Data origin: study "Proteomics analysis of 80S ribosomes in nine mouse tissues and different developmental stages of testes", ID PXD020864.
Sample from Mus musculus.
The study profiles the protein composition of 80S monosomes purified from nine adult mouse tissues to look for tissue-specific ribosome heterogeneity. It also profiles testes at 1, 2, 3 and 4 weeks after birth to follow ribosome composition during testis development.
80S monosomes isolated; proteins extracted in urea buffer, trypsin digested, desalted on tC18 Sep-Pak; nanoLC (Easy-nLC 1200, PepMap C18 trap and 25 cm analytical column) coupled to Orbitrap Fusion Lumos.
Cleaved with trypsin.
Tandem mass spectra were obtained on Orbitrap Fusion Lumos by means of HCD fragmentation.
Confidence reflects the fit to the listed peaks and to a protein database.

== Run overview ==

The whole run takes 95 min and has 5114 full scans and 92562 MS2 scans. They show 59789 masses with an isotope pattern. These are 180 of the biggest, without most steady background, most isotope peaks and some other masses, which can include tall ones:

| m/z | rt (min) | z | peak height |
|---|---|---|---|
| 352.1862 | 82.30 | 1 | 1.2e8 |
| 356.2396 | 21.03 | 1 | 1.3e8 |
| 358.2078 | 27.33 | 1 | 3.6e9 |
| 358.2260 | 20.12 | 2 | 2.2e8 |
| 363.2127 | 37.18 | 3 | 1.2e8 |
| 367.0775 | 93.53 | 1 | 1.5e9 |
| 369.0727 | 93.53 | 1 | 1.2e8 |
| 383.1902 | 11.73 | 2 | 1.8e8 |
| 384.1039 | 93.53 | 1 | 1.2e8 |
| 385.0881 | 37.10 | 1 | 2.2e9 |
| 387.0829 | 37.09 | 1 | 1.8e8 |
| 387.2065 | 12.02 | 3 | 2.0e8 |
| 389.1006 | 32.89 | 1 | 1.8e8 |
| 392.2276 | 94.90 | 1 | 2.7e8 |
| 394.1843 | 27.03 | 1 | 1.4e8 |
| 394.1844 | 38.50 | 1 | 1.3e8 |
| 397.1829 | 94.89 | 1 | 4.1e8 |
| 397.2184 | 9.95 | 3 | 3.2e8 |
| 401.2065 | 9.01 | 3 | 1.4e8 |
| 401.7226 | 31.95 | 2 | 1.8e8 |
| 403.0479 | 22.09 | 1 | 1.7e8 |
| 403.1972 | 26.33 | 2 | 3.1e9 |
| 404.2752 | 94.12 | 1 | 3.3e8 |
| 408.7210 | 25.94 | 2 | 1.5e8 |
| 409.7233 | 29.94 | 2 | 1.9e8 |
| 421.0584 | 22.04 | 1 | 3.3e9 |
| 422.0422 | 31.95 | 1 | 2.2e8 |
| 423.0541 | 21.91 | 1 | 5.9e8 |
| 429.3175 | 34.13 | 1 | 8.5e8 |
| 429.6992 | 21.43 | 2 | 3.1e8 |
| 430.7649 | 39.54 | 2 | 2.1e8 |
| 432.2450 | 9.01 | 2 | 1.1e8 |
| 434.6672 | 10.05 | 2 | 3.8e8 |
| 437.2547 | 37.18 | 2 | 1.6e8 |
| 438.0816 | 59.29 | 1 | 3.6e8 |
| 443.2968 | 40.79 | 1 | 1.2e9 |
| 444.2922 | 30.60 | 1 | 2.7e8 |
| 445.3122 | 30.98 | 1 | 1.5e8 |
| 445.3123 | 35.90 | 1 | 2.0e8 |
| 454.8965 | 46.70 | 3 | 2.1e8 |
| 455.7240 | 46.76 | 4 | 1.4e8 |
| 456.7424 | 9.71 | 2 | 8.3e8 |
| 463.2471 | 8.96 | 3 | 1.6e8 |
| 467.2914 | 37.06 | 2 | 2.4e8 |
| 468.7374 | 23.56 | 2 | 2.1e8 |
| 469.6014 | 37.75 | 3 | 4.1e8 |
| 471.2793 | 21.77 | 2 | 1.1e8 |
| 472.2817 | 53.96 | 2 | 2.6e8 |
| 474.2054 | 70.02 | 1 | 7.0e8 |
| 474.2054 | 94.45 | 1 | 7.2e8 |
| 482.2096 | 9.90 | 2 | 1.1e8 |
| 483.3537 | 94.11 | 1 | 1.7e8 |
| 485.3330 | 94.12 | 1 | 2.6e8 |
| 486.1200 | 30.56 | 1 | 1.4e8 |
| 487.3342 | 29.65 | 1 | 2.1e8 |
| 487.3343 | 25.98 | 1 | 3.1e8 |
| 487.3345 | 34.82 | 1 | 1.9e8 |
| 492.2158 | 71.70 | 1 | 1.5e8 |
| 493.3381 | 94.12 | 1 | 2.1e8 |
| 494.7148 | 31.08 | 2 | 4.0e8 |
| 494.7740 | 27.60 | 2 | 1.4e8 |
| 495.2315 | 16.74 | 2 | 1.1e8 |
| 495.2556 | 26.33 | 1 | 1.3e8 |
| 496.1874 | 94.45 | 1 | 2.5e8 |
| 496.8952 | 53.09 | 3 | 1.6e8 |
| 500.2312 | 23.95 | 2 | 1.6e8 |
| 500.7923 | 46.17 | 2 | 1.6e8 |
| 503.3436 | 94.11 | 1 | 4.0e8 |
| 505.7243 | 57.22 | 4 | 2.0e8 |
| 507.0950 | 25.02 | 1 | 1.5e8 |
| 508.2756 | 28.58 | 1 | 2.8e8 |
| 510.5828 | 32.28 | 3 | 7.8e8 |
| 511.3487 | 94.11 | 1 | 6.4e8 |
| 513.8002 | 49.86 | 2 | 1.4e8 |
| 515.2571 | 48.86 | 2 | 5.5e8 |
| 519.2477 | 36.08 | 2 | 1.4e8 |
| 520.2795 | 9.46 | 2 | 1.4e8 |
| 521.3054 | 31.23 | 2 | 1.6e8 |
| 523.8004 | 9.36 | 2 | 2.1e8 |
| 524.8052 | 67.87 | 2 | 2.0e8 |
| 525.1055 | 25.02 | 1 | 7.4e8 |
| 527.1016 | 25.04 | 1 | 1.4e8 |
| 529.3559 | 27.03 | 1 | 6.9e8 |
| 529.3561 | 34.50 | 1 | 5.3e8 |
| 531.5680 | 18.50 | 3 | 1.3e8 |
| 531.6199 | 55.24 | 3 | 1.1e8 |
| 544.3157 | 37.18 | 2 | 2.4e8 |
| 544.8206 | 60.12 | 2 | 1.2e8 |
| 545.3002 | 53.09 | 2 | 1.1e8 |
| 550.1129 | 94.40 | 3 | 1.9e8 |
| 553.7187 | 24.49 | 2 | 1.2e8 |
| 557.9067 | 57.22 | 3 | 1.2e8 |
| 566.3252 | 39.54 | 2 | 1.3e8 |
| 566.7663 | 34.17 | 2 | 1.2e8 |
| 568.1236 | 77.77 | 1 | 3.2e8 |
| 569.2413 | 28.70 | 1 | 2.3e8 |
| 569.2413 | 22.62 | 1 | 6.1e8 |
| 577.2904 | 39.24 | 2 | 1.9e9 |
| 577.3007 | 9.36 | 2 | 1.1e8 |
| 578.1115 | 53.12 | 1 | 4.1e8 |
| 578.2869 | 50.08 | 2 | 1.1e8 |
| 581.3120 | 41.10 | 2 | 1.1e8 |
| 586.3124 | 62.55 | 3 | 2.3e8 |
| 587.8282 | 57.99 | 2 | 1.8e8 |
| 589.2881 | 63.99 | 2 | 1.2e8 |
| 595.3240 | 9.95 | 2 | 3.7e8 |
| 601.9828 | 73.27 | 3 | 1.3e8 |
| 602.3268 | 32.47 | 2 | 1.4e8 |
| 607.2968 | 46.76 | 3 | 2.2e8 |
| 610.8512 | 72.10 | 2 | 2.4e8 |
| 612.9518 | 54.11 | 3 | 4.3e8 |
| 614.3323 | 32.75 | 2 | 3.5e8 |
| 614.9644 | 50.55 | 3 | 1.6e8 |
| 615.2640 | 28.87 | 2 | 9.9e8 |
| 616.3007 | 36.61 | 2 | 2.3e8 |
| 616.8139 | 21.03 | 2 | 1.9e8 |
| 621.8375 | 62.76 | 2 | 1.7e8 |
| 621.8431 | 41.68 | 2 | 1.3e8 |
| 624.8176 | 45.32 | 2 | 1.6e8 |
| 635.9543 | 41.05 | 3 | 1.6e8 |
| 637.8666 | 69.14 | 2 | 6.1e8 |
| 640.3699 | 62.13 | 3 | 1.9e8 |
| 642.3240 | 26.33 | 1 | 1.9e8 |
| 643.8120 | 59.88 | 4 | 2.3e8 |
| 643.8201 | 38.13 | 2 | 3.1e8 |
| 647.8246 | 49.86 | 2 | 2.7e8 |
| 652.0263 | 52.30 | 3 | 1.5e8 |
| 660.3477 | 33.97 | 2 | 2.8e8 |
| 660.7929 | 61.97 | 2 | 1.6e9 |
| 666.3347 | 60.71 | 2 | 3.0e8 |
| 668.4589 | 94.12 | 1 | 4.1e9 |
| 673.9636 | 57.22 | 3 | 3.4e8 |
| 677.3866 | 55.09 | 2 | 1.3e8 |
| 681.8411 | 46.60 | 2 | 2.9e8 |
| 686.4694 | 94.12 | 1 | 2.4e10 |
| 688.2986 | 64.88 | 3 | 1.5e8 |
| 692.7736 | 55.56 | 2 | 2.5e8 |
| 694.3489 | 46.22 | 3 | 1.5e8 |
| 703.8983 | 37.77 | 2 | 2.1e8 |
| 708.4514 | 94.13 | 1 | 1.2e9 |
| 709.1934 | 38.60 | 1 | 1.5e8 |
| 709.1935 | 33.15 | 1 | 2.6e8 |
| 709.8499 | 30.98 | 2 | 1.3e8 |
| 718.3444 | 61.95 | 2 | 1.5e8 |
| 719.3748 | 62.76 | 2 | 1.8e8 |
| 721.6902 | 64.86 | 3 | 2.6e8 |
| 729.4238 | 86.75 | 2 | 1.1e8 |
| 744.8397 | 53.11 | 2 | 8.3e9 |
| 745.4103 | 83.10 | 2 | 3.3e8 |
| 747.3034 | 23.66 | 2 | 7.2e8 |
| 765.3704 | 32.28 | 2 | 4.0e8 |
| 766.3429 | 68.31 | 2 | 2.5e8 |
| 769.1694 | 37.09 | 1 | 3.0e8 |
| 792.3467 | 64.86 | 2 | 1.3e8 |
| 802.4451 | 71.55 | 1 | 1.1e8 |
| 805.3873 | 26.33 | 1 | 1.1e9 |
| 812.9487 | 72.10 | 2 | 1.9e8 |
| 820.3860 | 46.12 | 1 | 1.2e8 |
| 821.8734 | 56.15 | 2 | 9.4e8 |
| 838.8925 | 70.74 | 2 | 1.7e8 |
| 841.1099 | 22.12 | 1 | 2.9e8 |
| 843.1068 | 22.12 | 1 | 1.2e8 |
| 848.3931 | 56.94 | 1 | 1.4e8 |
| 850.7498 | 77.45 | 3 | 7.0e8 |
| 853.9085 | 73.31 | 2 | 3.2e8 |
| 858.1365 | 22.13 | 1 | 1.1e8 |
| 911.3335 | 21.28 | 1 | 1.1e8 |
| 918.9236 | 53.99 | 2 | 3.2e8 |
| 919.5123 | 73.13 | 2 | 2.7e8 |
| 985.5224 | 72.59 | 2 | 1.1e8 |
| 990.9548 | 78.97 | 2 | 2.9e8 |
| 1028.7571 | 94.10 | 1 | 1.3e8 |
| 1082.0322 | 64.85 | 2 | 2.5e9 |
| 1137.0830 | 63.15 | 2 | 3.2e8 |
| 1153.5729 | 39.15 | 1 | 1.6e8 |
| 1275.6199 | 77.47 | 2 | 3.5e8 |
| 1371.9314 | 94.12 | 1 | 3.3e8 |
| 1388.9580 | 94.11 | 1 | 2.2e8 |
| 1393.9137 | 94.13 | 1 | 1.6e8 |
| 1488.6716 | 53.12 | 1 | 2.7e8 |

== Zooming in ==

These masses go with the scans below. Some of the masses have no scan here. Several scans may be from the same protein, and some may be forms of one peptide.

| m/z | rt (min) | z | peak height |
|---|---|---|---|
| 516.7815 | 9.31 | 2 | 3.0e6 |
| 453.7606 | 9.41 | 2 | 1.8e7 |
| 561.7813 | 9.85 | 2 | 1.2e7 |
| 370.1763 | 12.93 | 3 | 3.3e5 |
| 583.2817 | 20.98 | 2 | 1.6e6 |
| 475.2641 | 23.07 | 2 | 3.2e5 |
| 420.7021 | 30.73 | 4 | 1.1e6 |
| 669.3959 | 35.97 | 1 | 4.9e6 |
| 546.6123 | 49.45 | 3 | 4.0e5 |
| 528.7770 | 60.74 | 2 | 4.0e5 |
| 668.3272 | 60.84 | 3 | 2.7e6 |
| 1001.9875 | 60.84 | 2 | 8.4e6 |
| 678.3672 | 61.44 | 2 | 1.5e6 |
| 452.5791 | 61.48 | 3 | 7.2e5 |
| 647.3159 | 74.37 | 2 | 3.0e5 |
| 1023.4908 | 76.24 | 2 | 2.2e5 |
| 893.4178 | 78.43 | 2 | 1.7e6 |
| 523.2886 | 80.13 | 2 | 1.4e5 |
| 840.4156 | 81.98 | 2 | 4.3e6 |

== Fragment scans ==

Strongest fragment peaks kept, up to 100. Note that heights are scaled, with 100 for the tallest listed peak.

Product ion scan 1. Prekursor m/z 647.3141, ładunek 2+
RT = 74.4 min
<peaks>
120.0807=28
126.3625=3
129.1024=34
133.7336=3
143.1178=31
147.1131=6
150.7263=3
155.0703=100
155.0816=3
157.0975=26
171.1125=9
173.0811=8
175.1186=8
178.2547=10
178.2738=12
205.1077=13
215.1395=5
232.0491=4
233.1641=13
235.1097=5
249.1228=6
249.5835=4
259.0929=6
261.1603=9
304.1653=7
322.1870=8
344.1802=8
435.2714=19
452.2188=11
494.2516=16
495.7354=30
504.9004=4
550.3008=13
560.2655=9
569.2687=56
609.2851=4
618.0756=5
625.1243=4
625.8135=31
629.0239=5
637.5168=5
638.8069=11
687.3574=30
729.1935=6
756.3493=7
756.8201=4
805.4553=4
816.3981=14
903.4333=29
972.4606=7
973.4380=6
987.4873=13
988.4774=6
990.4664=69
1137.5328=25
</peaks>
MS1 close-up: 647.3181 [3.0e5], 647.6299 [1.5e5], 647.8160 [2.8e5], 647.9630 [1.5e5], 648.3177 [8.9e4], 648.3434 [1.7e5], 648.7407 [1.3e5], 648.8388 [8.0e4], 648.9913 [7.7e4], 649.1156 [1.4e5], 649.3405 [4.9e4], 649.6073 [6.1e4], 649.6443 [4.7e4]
Marked peaks:
ion	m/z
y1	175.1186
y2	322.1870
y3	435.2714
y4	550.3008
y5	687.3574
y5^2	344.1802
y6	816.3981
y7	903.4333
y7^2	452.2188
y8	990.4664
y8^2	495.7354
y9	1137.5328
y9^2	569.2687
b1	157.0975
b2	304.1653
b9^2	560.2655
y8-NH3	973.4380
a1	129.1024
precursor-NH3^2	638.8069
int IF-CO	233.1641
int FS	235.1097
int IF	261.1603
F immonium	120.0807
Rank 1: (carb)-IFSSEHDIFR
Estimated confidence: 0.80
Runners-up: none found
Protein: Long-chain specific acyl-CoA dehydrogenase, mitochondrial (Acadl, P51174), if the peptide is right

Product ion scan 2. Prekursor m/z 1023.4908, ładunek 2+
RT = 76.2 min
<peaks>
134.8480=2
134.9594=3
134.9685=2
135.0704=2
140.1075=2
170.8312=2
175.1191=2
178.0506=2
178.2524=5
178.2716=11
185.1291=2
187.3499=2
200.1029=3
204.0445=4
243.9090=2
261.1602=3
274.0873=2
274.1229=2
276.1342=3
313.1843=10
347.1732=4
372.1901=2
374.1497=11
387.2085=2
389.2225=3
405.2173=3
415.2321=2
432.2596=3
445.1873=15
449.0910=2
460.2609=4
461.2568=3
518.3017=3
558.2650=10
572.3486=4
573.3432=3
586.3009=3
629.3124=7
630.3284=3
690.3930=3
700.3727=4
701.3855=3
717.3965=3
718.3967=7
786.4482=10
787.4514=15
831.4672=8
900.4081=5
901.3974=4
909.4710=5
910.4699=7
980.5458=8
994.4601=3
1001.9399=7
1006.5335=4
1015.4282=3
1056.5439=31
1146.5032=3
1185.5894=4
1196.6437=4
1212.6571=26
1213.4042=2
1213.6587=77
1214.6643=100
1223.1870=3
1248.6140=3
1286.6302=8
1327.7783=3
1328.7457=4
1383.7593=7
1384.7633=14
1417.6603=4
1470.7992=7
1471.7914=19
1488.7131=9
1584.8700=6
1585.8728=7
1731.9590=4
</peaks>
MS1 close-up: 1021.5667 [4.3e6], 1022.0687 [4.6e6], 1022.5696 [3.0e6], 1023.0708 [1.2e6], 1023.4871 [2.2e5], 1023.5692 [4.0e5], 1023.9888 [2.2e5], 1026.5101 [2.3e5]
Marked peaks:
ion	m/z
y1	175.1191
y5	572.3486
y11	1056.5439
y12	1185.5894
y13	1286.6302
y14	1417.6603
y15	1488.7131
b1	204.0445
b3	374.1497
b4	445.1873
b5	558.2650
b6	629.3124
Rank 1: (carb)-C(cam)IGAIAMTEPGAGSDLQGVR
Estimated confidence: 0.90
Runners-up: none found
Protein: Long-chain specific acyl-CoA dehydrogenase, mitochondrial (Acadl, P51174)

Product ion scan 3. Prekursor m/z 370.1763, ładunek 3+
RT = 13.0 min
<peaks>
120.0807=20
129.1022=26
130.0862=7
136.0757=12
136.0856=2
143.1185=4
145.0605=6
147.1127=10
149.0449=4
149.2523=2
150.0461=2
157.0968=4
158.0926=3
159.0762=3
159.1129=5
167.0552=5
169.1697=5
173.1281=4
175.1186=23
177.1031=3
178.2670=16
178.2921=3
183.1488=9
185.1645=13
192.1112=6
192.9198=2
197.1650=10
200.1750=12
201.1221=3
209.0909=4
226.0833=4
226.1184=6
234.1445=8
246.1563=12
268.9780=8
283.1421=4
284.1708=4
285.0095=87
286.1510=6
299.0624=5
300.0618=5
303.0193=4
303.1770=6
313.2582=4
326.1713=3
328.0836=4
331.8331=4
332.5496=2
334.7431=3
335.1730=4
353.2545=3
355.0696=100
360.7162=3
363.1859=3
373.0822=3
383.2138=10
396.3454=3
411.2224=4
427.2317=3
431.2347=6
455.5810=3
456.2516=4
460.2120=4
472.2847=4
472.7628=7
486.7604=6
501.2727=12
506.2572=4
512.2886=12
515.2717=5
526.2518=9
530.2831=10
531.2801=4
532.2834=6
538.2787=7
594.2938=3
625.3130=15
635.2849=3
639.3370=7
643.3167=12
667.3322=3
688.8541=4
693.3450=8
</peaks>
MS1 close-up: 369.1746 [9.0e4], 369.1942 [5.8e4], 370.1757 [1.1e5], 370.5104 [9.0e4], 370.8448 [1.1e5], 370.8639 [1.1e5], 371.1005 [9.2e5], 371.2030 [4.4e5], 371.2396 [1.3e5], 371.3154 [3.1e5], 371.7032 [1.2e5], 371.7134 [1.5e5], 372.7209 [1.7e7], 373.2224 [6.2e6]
Marked peaks:
ion	m/z
y1	175.1186
y2	246.1563
y3	383.2138
y3^2	192.1112
y4	530.2831
y5	693.3450
y6^2	411.2224
y8^3	331.8331
y1-NH3	158.0926
a2	145.0605
F immonium	120.0807
Y immonium	136.0757
Rank 1: DGDKYFHAR
Estimated confidence: 0.99
Runners-up: none found
Protein: Serum amyloid A-2 protein (Saa2, P05367)

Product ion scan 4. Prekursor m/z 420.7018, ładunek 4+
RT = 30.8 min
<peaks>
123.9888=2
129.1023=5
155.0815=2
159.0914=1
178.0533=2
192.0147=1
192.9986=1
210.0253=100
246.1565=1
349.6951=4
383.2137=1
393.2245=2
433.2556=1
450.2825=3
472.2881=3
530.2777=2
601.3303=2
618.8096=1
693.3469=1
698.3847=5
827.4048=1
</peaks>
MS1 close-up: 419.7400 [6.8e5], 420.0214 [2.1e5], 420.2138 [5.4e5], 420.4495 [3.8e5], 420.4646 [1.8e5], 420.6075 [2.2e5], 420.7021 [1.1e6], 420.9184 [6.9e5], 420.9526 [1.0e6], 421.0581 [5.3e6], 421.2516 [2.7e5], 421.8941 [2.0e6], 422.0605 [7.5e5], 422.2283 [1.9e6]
Compared with scan 3, this peptide measures about 571.27 Da heavier. Recurring here: scan 3's y2, y3, y4 and y5.
Marked peaks:
ion	m/z
y2	246.1565
y3	383.2137
y4	530.2777
y5	693.3469
y10^2	618.8096
W immonium	159.0914
Rank 1: EAGWKDGDKYFHAR
Estimated confidence: 0.90
Runners-up: none found
Protein: Serum amyloid A-2 protein (Saa2, P05367)
Likely also present: KALHIPESLPR/3 at m/z 420.92, with b4 450.2825, y4 472.2881, y5 601.3303, y6 698.3847

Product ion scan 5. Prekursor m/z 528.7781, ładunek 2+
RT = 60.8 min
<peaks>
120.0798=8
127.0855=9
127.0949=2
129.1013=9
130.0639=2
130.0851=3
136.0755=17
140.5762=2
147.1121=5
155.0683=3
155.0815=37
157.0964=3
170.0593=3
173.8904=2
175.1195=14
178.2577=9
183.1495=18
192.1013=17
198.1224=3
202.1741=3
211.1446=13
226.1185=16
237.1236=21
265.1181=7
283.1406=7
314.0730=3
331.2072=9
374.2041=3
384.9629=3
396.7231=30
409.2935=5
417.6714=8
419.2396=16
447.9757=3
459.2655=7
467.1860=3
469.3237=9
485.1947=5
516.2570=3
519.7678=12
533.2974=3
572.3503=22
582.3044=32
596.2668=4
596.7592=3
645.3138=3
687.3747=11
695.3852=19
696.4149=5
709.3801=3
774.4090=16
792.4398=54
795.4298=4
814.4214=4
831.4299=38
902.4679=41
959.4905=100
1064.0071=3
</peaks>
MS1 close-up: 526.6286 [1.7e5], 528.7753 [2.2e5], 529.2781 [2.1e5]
Marked peaks:
ion	m/z
y1	175.1195
y3	331.2072
y4	459.2655
y5	572.3503
y6	687.3747
y7	774.4090
y8	831.4299
y9	902.4679
y10	959.4905
b2	155.0815
b3	226.1185
b4	283.1406
b6	485.1947
b6-H2O	467.1860
a2	127.0855
a3	198.1224
precursor-H2O^2	519.7678
int GV-CO	129.1013
int GV	157.0964
Rank 1: PGAGSDLQGVR
Estimated confidence: 0.90
Runners-up: none found
Protein: Long-chain specific acyl-CoA dehydrogenase, mitochondrial (Acadl, P51174)

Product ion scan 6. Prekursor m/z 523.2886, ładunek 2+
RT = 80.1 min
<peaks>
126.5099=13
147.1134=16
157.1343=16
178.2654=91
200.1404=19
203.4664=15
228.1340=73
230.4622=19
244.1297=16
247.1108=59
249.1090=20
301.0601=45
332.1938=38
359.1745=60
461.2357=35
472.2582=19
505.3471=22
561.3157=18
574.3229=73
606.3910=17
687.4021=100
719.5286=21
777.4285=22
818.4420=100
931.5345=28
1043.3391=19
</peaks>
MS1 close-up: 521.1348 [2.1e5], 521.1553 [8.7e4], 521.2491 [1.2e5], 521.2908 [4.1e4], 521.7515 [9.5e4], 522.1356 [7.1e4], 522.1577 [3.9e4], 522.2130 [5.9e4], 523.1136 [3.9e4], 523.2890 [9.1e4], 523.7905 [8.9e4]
Marked peaks:
ion	m/z
y1	147.1134
y3	332.1938
y4	461.2357
y5	574.3229
y6	687.4021
y7	818.4420
y8	931.5345
b2	228.1340
b3	359.1745
b4	472.2582
a2	200.1404
Rank 1: (carb)-AIMLLEGQK
Estimated confidence: 0.90
Runners-up: none found
Protein: Epimerase family protein SDR39U1 (Sdr39u1, Q5M8N4)

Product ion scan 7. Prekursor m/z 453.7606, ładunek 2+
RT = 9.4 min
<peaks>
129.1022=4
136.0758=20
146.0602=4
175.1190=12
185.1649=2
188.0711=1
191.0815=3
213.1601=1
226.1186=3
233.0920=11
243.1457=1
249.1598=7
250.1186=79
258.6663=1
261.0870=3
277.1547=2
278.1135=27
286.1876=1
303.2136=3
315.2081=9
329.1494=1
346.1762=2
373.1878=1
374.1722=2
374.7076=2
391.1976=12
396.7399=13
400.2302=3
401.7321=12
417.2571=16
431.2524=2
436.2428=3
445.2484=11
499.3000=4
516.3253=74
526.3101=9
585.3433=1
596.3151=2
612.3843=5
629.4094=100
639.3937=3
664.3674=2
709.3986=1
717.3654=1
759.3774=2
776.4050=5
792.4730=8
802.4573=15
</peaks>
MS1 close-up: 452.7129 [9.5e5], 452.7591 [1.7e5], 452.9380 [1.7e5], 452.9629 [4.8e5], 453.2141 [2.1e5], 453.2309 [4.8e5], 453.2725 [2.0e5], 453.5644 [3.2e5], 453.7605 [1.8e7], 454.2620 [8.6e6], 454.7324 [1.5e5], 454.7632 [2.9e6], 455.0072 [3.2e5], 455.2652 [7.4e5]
Marked peaks:
ion	m/z
y1	175.1190
y2	303.2136
y3	417.2571
y4	516.3253
y4^2	258.6663
y5	629.4094
y5^2	315.2081
y6	792.4730
y6^2	396.7399
b2	278.1135
b3	391.1976
y2-NH3	286.1876
y3-NH3	400.2302
y4-NH3	499.3000
y5-NH3	612.3843
b2-NH3	261.0870
b3-H2O	373.1878
b3-NH3	374.1722
a2	250.1186
precursor-NH3^2	445.2484
int IV-CO	185.1649
int IV	213.1601
int NK	243.1457
int YI-CO	249.1598
int YI	277.1547
Y immonium	136.0758
Rank 1: NYIVNKR
Estimated confidence: 0.99
Runners-up: none found
Protein: Acyl-coenzyme A diphosphatase NUDT19 (Nudt19, P11930)

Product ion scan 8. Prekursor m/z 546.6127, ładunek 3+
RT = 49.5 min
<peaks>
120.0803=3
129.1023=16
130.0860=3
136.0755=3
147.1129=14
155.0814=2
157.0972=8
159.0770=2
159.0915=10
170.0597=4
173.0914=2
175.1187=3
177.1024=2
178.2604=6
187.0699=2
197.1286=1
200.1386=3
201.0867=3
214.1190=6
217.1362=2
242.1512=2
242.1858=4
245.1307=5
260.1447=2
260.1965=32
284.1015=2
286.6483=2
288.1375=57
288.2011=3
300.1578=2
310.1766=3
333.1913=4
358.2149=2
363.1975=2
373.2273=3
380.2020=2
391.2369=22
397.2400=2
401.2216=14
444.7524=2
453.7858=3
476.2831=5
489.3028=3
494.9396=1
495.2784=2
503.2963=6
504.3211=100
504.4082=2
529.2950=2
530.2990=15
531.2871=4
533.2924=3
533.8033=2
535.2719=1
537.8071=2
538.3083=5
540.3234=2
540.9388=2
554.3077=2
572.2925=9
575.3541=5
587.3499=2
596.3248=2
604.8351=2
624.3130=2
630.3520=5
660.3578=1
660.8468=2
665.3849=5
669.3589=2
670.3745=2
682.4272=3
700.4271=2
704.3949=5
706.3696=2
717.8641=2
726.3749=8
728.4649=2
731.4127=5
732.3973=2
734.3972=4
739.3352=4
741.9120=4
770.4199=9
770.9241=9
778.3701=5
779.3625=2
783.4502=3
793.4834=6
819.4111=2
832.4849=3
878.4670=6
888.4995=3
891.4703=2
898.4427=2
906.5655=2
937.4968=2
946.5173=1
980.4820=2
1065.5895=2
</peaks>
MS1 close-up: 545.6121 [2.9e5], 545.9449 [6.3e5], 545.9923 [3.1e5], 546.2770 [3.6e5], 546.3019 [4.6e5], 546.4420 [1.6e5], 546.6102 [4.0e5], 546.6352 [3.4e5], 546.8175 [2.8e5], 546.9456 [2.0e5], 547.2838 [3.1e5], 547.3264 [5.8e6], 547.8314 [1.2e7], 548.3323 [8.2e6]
Marked peaks:
ion	m/z
y1	175.1187
y3	363.1975
y4	476.2831
y5	575.3541
y6	704.3949
y7	832.4849
y9^2	554.3077
y10^2	604.8351
y11^2	669.3589
y12^2	726.3749
y10-NH3^2	596.3248
y11-H2O^2	660.3578
y11-NH3^2	660.8468
y12-NH3^2	717.8641
b2-NH3	284.1015
precursor-NH3^3	540.9388
precursor^2	819.4111
F immonium	120.0803
W immonium	159.0915
Rank 1: WNETFQKEVLTSR
Estimated confidence: 0.90
Runners-up: none found
Protein: Epimerase family protein SDR39U1 (Sdr39u1, Q5M8N4)

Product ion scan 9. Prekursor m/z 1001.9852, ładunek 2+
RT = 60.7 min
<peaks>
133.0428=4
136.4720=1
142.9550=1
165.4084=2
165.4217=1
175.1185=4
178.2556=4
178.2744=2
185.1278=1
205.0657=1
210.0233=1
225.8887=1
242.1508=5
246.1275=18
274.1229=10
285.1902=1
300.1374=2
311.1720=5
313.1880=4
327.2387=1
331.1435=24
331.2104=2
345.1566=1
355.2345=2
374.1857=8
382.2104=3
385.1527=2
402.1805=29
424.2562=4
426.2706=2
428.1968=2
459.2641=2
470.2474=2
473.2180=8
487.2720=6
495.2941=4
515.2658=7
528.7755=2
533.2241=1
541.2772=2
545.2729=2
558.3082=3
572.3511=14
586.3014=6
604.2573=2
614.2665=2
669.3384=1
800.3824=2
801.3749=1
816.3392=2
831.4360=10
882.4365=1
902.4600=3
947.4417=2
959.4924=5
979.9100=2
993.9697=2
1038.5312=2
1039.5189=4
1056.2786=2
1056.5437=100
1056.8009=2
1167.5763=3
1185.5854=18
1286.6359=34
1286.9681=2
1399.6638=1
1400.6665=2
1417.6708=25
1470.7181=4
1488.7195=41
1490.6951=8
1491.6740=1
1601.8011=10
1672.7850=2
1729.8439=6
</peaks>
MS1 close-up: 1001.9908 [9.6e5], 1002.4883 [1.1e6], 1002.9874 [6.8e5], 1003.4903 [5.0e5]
Compared with scan 2, this peptide measures about 43.01 Da lighter. The peaks in common include scan 2's y1, y5, y11, y12, y13, y14 and y15. Moved by the same mass: that scan's b3 to 331.1435, b4 to 402.1805, b5 to 515.2658, b6 to 586.3014.
Marked peaks:
ion	m/z
y1	175.1185
y3	331.2104
y4	459.2641
y5	572.3511
y8	831.4360
y9	902.4600
y10	959.4924
y11	1056.5437
y11^2	528.7755
y12	1185.5854
y13	1286.6359
y14	1417.6708
y15	1488.7195
y16	1601.8011
y18	1729.8439
b2	274.1229
b3	331.1435
b4	402.1805
b5	515.2658
b6	586.3014
b9	947.4417
b17	1672.7850
y11-H2O	1038.5312
y11-NH3	1039.5189
y12-H2O	1167.5763
y14-H2O	1399.6638
y14-NH3	1400.6665
y15-H2O	1470.7181
b8-H2O	800.3824
a1	133.0428
a2	246.1275
a4	374.1857
a5	487.2720
a6	558.3082
int AI	185.1278
int LQ	242.1508
int GAIA	313.1880
int IGAI	355.2345
Rank 1: C(cam)IGAIAMTEPGAGSDLQGVR
Estimated confidence: 0.99
Runners-up: none found
Protein: Long-chain specific acyl-CoA dehydrogenase, mitochondrial (Acadl, P51174)

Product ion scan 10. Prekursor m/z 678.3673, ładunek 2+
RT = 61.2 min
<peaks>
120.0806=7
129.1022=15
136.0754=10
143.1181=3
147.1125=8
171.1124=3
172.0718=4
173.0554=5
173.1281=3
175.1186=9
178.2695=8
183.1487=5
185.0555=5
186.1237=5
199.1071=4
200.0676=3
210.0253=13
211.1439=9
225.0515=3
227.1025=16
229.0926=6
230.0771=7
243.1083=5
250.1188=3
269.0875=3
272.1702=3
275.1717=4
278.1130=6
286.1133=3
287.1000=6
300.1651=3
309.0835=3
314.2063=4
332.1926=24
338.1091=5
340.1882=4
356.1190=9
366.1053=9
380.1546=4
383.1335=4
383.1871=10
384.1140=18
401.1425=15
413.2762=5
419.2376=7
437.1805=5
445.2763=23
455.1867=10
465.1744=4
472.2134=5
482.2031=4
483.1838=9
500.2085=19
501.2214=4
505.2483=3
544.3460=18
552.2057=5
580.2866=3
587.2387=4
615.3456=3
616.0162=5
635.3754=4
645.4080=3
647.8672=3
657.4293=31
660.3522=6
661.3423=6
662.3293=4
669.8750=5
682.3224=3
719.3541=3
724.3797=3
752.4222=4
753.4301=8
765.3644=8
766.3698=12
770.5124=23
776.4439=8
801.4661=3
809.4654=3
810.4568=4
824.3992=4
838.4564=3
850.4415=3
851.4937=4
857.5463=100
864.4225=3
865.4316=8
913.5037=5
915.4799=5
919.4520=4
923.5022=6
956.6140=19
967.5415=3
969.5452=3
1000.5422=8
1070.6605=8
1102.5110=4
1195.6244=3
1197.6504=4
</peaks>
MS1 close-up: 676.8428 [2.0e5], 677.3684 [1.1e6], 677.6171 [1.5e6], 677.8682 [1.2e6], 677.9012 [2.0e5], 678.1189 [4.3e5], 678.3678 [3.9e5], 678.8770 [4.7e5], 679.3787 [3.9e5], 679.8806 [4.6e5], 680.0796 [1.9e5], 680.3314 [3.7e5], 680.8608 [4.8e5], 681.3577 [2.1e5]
Marked peaks:
ion	m/z
y1	175.1186
y3	419.2376
y5	645.4080
y6	776.4439
y7	913.5037
y8	1000.5422
b3	172.0718
b4	243.1083
b7	580.2866
b9	824.3992
F immonium	120.0806
Rank 1: GGGAISHMLLPFR
Estimated confidence: 0.90
Runners-up: none found
Protein: Epimerase family protein SDR39U1 (Sdr39u1, Q5M8N4)

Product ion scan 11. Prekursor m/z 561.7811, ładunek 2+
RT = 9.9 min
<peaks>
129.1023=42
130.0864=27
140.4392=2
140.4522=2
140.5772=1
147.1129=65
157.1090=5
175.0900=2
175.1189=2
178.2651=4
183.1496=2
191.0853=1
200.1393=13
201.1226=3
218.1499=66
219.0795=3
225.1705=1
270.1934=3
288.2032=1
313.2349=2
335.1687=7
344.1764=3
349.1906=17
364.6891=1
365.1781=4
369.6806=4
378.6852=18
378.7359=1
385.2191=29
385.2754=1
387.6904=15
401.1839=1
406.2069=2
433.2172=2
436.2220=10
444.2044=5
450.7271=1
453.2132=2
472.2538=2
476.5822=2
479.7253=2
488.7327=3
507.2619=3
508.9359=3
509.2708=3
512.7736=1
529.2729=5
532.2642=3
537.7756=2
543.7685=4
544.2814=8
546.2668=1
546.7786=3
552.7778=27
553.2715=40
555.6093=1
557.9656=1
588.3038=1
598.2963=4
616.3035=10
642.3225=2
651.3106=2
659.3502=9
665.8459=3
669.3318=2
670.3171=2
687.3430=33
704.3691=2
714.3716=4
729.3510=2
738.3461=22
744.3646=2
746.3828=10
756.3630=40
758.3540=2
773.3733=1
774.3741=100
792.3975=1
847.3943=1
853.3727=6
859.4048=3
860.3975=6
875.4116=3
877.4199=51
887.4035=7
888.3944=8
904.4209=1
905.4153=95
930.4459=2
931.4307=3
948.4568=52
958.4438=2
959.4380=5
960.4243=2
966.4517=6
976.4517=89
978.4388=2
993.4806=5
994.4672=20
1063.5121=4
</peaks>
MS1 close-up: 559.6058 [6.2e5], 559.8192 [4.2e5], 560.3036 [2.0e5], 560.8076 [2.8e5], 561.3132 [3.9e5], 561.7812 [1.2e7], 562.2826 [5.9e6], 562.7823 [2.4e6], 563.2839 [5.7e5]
Marked peaks:
ion	m/z
y1	147.1129
y2	218.1499
y3	349.1906
y4	436.2220
y5	507.2619
y7	651.3106
y8	738.3461
y8^2	369.6806
y9	853.3727
y10	966.4517
b2	270.1934
b3	385.2191
b4	472.2538
b5	529.2729
b6	616.3035
b7	687.3430
b7^2	344.1764
b8	774.3741
b8^2	387.6904
b9	905.4153
b9^2	453.2132
b10	976.4517
b10^2	488.7327
y1-H2O	129.1023
y1-NH3	130.0864
y2-H2O	200.1393
y2-NH3	201.1226
b6-H2O	598.2963
b7-H2O	669.3318
b7-NH3	670.3171
b7-H2O^2	335.1687
b8-H2O	756.3630
b8-H2O^2	378.6852
b9-H2O	887.4035
b9-NH3	888.3944
b9-H2O^2	444.2044
b10-H2O	958.4438
b10-H2O^2	479.7253
a7	659.3502
a8	746.3828
a9	877.4199
a10	948.4568
precursor-H2O^2	552.7778
precursor-NH3^2	553.2715
int SM-CO	191.0853
int SM	219.0795
Rank 1: RLDSGSASMAK
Estimated confidence: 0.99
Runners-up: none found
Protein: Long-chain specific acyl-CoA dehydrogenase, mitochondrial (Acadl, P51174)

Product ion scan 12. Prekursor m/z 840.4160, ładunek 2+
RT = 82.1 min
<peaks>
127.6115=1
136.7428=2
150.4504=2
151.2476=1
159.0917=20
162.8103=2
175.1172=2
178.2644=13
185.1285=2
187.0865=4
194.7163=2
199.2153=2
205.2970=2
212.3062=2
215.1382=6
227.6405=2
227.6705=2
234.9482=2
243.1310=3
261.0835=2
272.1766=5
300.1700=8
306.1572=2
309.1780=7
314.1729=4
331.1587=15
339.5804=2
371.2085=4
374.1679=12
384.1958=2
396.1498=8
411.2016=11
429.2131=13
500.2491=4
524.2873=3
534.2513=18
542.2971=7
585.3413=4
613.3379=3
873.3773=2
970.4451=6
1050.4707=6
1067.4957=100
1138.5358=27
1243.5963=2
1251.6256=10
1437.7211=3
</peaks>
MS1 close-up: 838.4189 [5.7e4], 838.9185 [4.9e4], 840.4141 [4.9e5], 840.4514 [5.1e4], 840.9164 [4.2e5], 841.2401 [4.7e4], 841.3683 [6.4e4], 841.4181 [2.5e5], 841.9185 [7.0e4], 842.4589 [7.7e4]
Marked peaks:
ion	m/z
y1	175.1172
y2	306.1572
y6	873.3773
y7	970.4451
y8	1067.4957
y8^2	534.2513
y9	1138.5358
y10	1251.6256
y11	1437.7211
b2	243.1310
b3	429.2131
b4	542.2971
b5	613.3379
y8-NH3	1050.4707
b3-H2O	411.2016
b4-H2O	524.2873
a2	215.1382
a5	585.3413
int LA	185.1285
int IW-CO	272.1766
int IW	300.1700
int WLA	371.2085
W immonium	159.0917
Rank 1: EIWLAPPQFYEMR
Estimated confidence: 0.99
Runners-up: none found
Protein: Acyl-coenzyme A diphosphatase NUDT19 (Nudt19, P11930)

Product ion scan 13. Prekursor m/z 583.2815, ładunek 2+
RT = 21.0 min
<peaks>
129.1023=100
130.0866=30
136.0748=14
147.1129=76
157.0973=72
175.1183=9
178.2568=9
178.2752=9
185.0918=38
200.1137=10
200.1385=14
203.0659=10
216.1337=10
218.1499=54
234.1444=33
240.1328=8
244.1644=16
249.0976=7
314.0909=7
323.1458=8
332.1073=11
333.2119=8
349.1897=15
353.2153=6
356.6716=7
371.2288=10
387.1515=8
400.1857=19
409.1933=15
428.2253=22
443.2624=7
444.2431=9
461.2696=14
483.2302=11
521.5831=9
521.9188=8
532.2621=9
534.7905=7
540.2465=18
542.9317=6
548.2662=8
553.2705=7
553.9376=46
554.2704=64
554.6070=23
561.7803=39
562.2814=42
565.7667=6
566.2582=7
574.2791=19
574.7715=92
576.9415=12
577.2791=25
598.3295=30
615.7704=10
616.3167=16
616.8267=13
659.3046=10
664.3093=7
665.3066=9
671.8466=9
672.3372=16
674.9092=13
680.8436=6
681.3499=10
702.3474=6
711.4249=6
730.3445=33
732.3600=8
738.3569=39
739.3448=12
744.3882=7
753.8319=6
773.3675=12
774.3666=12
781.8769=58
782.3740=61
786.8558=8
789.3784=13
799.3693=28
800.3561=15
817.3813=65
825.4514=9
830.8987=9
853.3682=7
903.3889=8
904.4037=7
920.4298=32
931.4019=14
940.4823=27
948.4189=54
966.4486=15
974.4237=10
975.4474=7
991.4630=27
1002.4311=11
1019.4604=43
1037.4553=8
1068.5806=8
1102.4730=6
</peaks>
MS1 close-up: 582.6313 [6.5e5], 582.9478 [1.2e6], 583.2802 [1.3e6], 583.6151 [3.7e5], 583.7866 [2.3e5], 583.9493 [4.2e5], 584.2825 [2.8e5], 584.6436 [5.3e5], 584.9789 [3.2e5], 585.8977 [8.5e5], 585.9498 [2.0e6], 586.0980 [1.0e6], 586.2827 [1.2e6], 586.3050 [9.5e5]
Compared with scan 11, this peptide measures about 43.00 Da heavier. Shared peaks include that scan's y1, y2, y3, y9 and y10. Moved by the same mass, divided by the ion's charge: scan 11's b3 to 428.2253, b6 to 659.3046, b7 to 730.3445, b8 to 817.3813, b8^2 to 409.1933.
Marked peaks:
ion	m/z
y1	147.1129
y2	218.1499
y3	349.1897
y9	853.3682
y10	966.4486
b1	200.1137
b3	428.2253
b6	659.3046
b7	730.3445
b8	817.3813
b8^2	409.1933
b9	948.4189
b10	1019.4604
y1-H2O	129.1023
y1-NH3	130.0866
y2-H2O	200.1385
b5-H2O	554.2704
b7-H2O^2	356.6716
b8-H2O	799.3693
b8-NH3	800.3561
b8-H2O^2	400.1857
b9-NH3	931.4019
b10-NH3	1002.4311
a7	702.3474
a8	789.3784
a9	920.4298
a10	991.4630
precursor-H2O^2	574.2791
precursor-NH3^2	574.7715
Rank 1: (carb)-RLDSGSASMAK
Estimated confidence: 0.85
Runners-up: none found
Protein: Long-chain specific acyl-CoA dehydrogenase, mitochondrial (Acadl, P51174)

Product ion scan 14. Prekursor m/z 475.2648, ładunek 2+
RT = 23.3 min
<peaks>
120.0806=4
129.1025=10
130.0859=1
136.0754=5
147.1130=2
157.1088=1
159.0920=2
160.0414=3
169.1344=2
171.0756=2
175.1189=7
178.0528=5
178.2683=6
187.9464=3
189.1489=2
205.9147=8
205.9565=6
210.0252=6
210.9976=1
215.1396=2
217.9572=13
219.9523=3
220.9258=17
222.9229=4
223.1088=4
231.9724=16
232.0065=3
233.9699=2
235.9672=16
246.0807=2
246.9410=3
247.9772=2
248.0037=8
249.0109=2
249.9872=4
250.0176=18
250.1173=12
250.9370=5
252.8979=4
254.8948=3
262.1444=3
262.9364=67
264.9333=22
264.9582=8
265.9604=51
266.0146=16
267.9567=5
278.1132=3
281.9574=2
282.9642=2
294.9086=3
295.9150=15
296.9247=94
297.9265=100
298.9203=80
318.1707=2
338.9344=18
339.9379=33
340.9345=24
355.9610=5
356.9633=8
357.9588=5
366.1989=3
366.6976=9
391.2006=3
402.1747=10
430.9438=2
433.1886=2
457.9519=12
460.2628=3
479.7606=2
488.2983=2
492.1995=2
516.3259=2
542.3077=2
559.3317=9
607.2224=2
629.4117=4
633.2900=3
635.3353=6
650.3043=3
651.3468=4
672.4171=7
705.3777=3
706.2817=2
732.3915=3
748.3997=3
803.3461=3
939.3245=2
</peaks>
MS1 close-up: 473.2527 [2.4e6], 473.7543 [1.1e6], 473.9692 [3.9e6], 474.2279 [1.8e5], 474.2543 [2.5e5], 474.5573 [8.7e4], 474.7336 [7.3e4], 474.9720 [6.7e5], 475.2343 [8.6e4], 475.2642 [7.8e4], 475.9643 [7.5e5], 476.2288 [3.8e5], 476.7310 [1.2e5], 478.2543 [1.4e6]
Marked peaks:
ion	m/z
y1	175.1189
y3	460.2628
y4	559.3317
y5	672.4171
b2	278.1132
b3	391.2006
y1-H2O	157.1088
y4-NH3	542.3077
a2	250.1173
Y immonium	136.0754
Rank 1: NYIVNK(carb)R
Estimated confidence: 0.30
Runners-up: none found
Protein: Acyl-coenzyme A diphosphatase NUDT19 (Nudt19, P11930), if the peptide is right

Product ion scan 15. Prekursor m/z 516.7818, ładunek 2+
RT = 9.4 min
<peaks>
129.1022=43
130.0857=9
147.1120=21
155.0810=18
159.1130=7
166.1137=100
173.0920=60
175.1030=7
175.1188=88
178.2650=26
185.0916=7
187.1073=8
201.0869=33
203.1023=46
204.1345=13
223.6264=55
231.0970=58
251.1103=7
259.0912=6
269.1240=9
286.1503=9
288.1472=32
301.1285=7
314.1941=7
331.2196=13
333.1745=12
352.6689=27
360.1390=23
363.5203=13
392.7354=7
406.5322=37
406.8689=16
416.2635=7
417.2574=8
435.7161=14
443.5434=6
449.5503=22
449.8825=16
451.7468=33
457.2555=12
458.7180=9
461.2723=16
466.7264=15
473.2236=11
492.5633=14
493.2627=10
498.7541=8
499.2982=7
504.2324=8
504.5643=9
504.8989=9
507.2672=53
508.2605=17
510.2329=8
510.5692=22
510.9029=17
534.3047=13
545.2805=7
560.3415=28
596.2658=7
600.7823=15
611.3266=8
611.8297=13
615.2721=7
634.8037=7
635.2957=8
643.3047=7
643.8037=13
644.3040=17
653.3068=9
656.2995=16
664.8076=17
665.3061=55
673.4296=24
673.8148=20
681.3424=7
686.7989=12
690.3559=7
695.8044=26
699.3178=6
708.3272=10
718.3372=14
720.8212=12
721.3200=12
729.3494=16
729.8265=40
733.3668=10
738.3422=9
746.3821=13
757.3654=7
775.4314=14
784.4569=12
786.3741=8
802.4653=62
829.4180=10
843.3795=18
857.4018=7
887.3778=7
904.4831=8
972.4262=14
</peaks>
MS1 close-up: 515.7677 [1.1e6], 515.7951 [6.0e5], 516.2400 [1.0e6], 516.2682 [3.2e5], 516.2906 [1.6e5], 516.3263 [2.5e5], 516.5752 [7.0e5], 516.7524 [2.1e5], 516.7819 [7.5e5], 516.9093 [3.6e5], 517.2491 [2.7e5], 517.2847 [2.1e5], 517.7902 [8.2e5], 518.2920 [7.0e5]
Marked peaks:
ion	m/z
y1	147.1120
y2	204.1345
y3	333.1745
y4	461.2723
y5	560.3415
y6	673.4296
y7	802.4653
b2	231.0970
b3	360.1390
b4	473.2236
b7	829.4180
y1-H2O	129.1022
y1-NH3	130.0857
y2-NH3	187.1073
y7-H2O	784.4569
y7-H2O^2	392.7354
y8-H2O^2	457.2555
a2	203.1023
precursor-NH3^2	508.2605
Rank 1: TEEIVKEGK
Estimated confidence: 0.99
Runners-up: none found
Protein: Acyl-coenzyme A diphosphatase NUDT19 (Nudt19, P11930)

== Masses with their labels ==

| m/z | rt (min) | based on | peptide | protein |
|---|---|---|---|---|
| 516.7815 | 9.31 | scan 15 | TEEIVKEGK | Nudt19 |
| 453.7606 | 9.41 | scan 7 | NYIVNKR | Nudt19 |
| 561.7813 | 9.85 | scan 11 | RLDSGSASMAK | Acadl |
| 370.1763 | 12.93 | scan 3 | DGDKYFHAR | Saa2 |
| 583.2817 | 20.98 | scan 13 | (carb)-RLDSGSASMAK | Acadl |
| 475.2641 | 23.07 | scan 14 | NYIVNK(carb)R (only a guess) | Nudt19, if the peptide is right |
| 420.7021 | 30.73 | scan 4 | EAGWKDGDKYFHAR | Saa2 |
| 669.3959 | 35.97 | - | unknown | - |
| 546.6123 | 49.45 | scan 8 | WNETFQKEVLTSR | Sdr39u1 |
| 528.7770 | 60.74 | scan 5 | PGAGSDLQGVR | Acadl |
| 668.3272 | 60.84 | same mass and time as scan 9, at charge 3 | C(cam)IGAIAMTEPGAGSDLQGVR | Acadl |
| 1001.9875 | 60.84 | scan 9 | C(cam)IGAIAMTEPGAGSDLQGVR | Acadl |
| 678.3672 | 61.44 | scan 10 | GGGAISHMLLPFR | Sdr39u1 |
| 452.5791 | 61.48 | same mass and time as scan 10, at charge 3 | GGGAISHMLLPFR | Sdr39u1 |
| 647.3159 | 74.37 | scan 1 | (carb)-IFSSEHDIFR (uncertain) | Acadl, if the peptide is right |
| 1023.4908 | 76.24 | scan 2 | (carb)-C(cam)IGAIAMTEPGAGSDLQGVR | Acadl |
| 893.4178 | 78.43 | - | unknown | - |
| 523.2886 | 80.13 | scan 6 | (carb)-AIMLLEGQK | Sdr39u1 |
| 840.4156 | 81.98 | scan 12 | EIWLAPPQFYEMR | Nudt19 |

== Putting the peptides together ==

- Scans 2, 5, 9, 11 and 13: 3 peptides of Long-chain specific acyl-CoA dehydrogenase, mitochondrial (Acadl, P51174). These scans cover residues 166-185 and 359-369 of its 430 residues. Scan 1 may belong here too.
- Scans 3 and 4: 2 peptides of Serum amyloid A-2 protein (Saa2, P05367). These scans cover residues 44-57 of its 122 residues.
- Scans 6, 8 and 10: 3 peptides of Epimerase family protein SDR39U1 (Sdr39u1, Q5M8N4). These scans cover residues 70-82, 164-176 and 258-266 of its 293 residues.
- Scans 7, 12 and 15: 3 peptides of Acyl-coenzyme A diphosphatase NUDT19 (Nudt19, P11930). These scans cover residues 232-244, 308-316 and 346-352 of its 357 residues. Scan 14 may belong here too.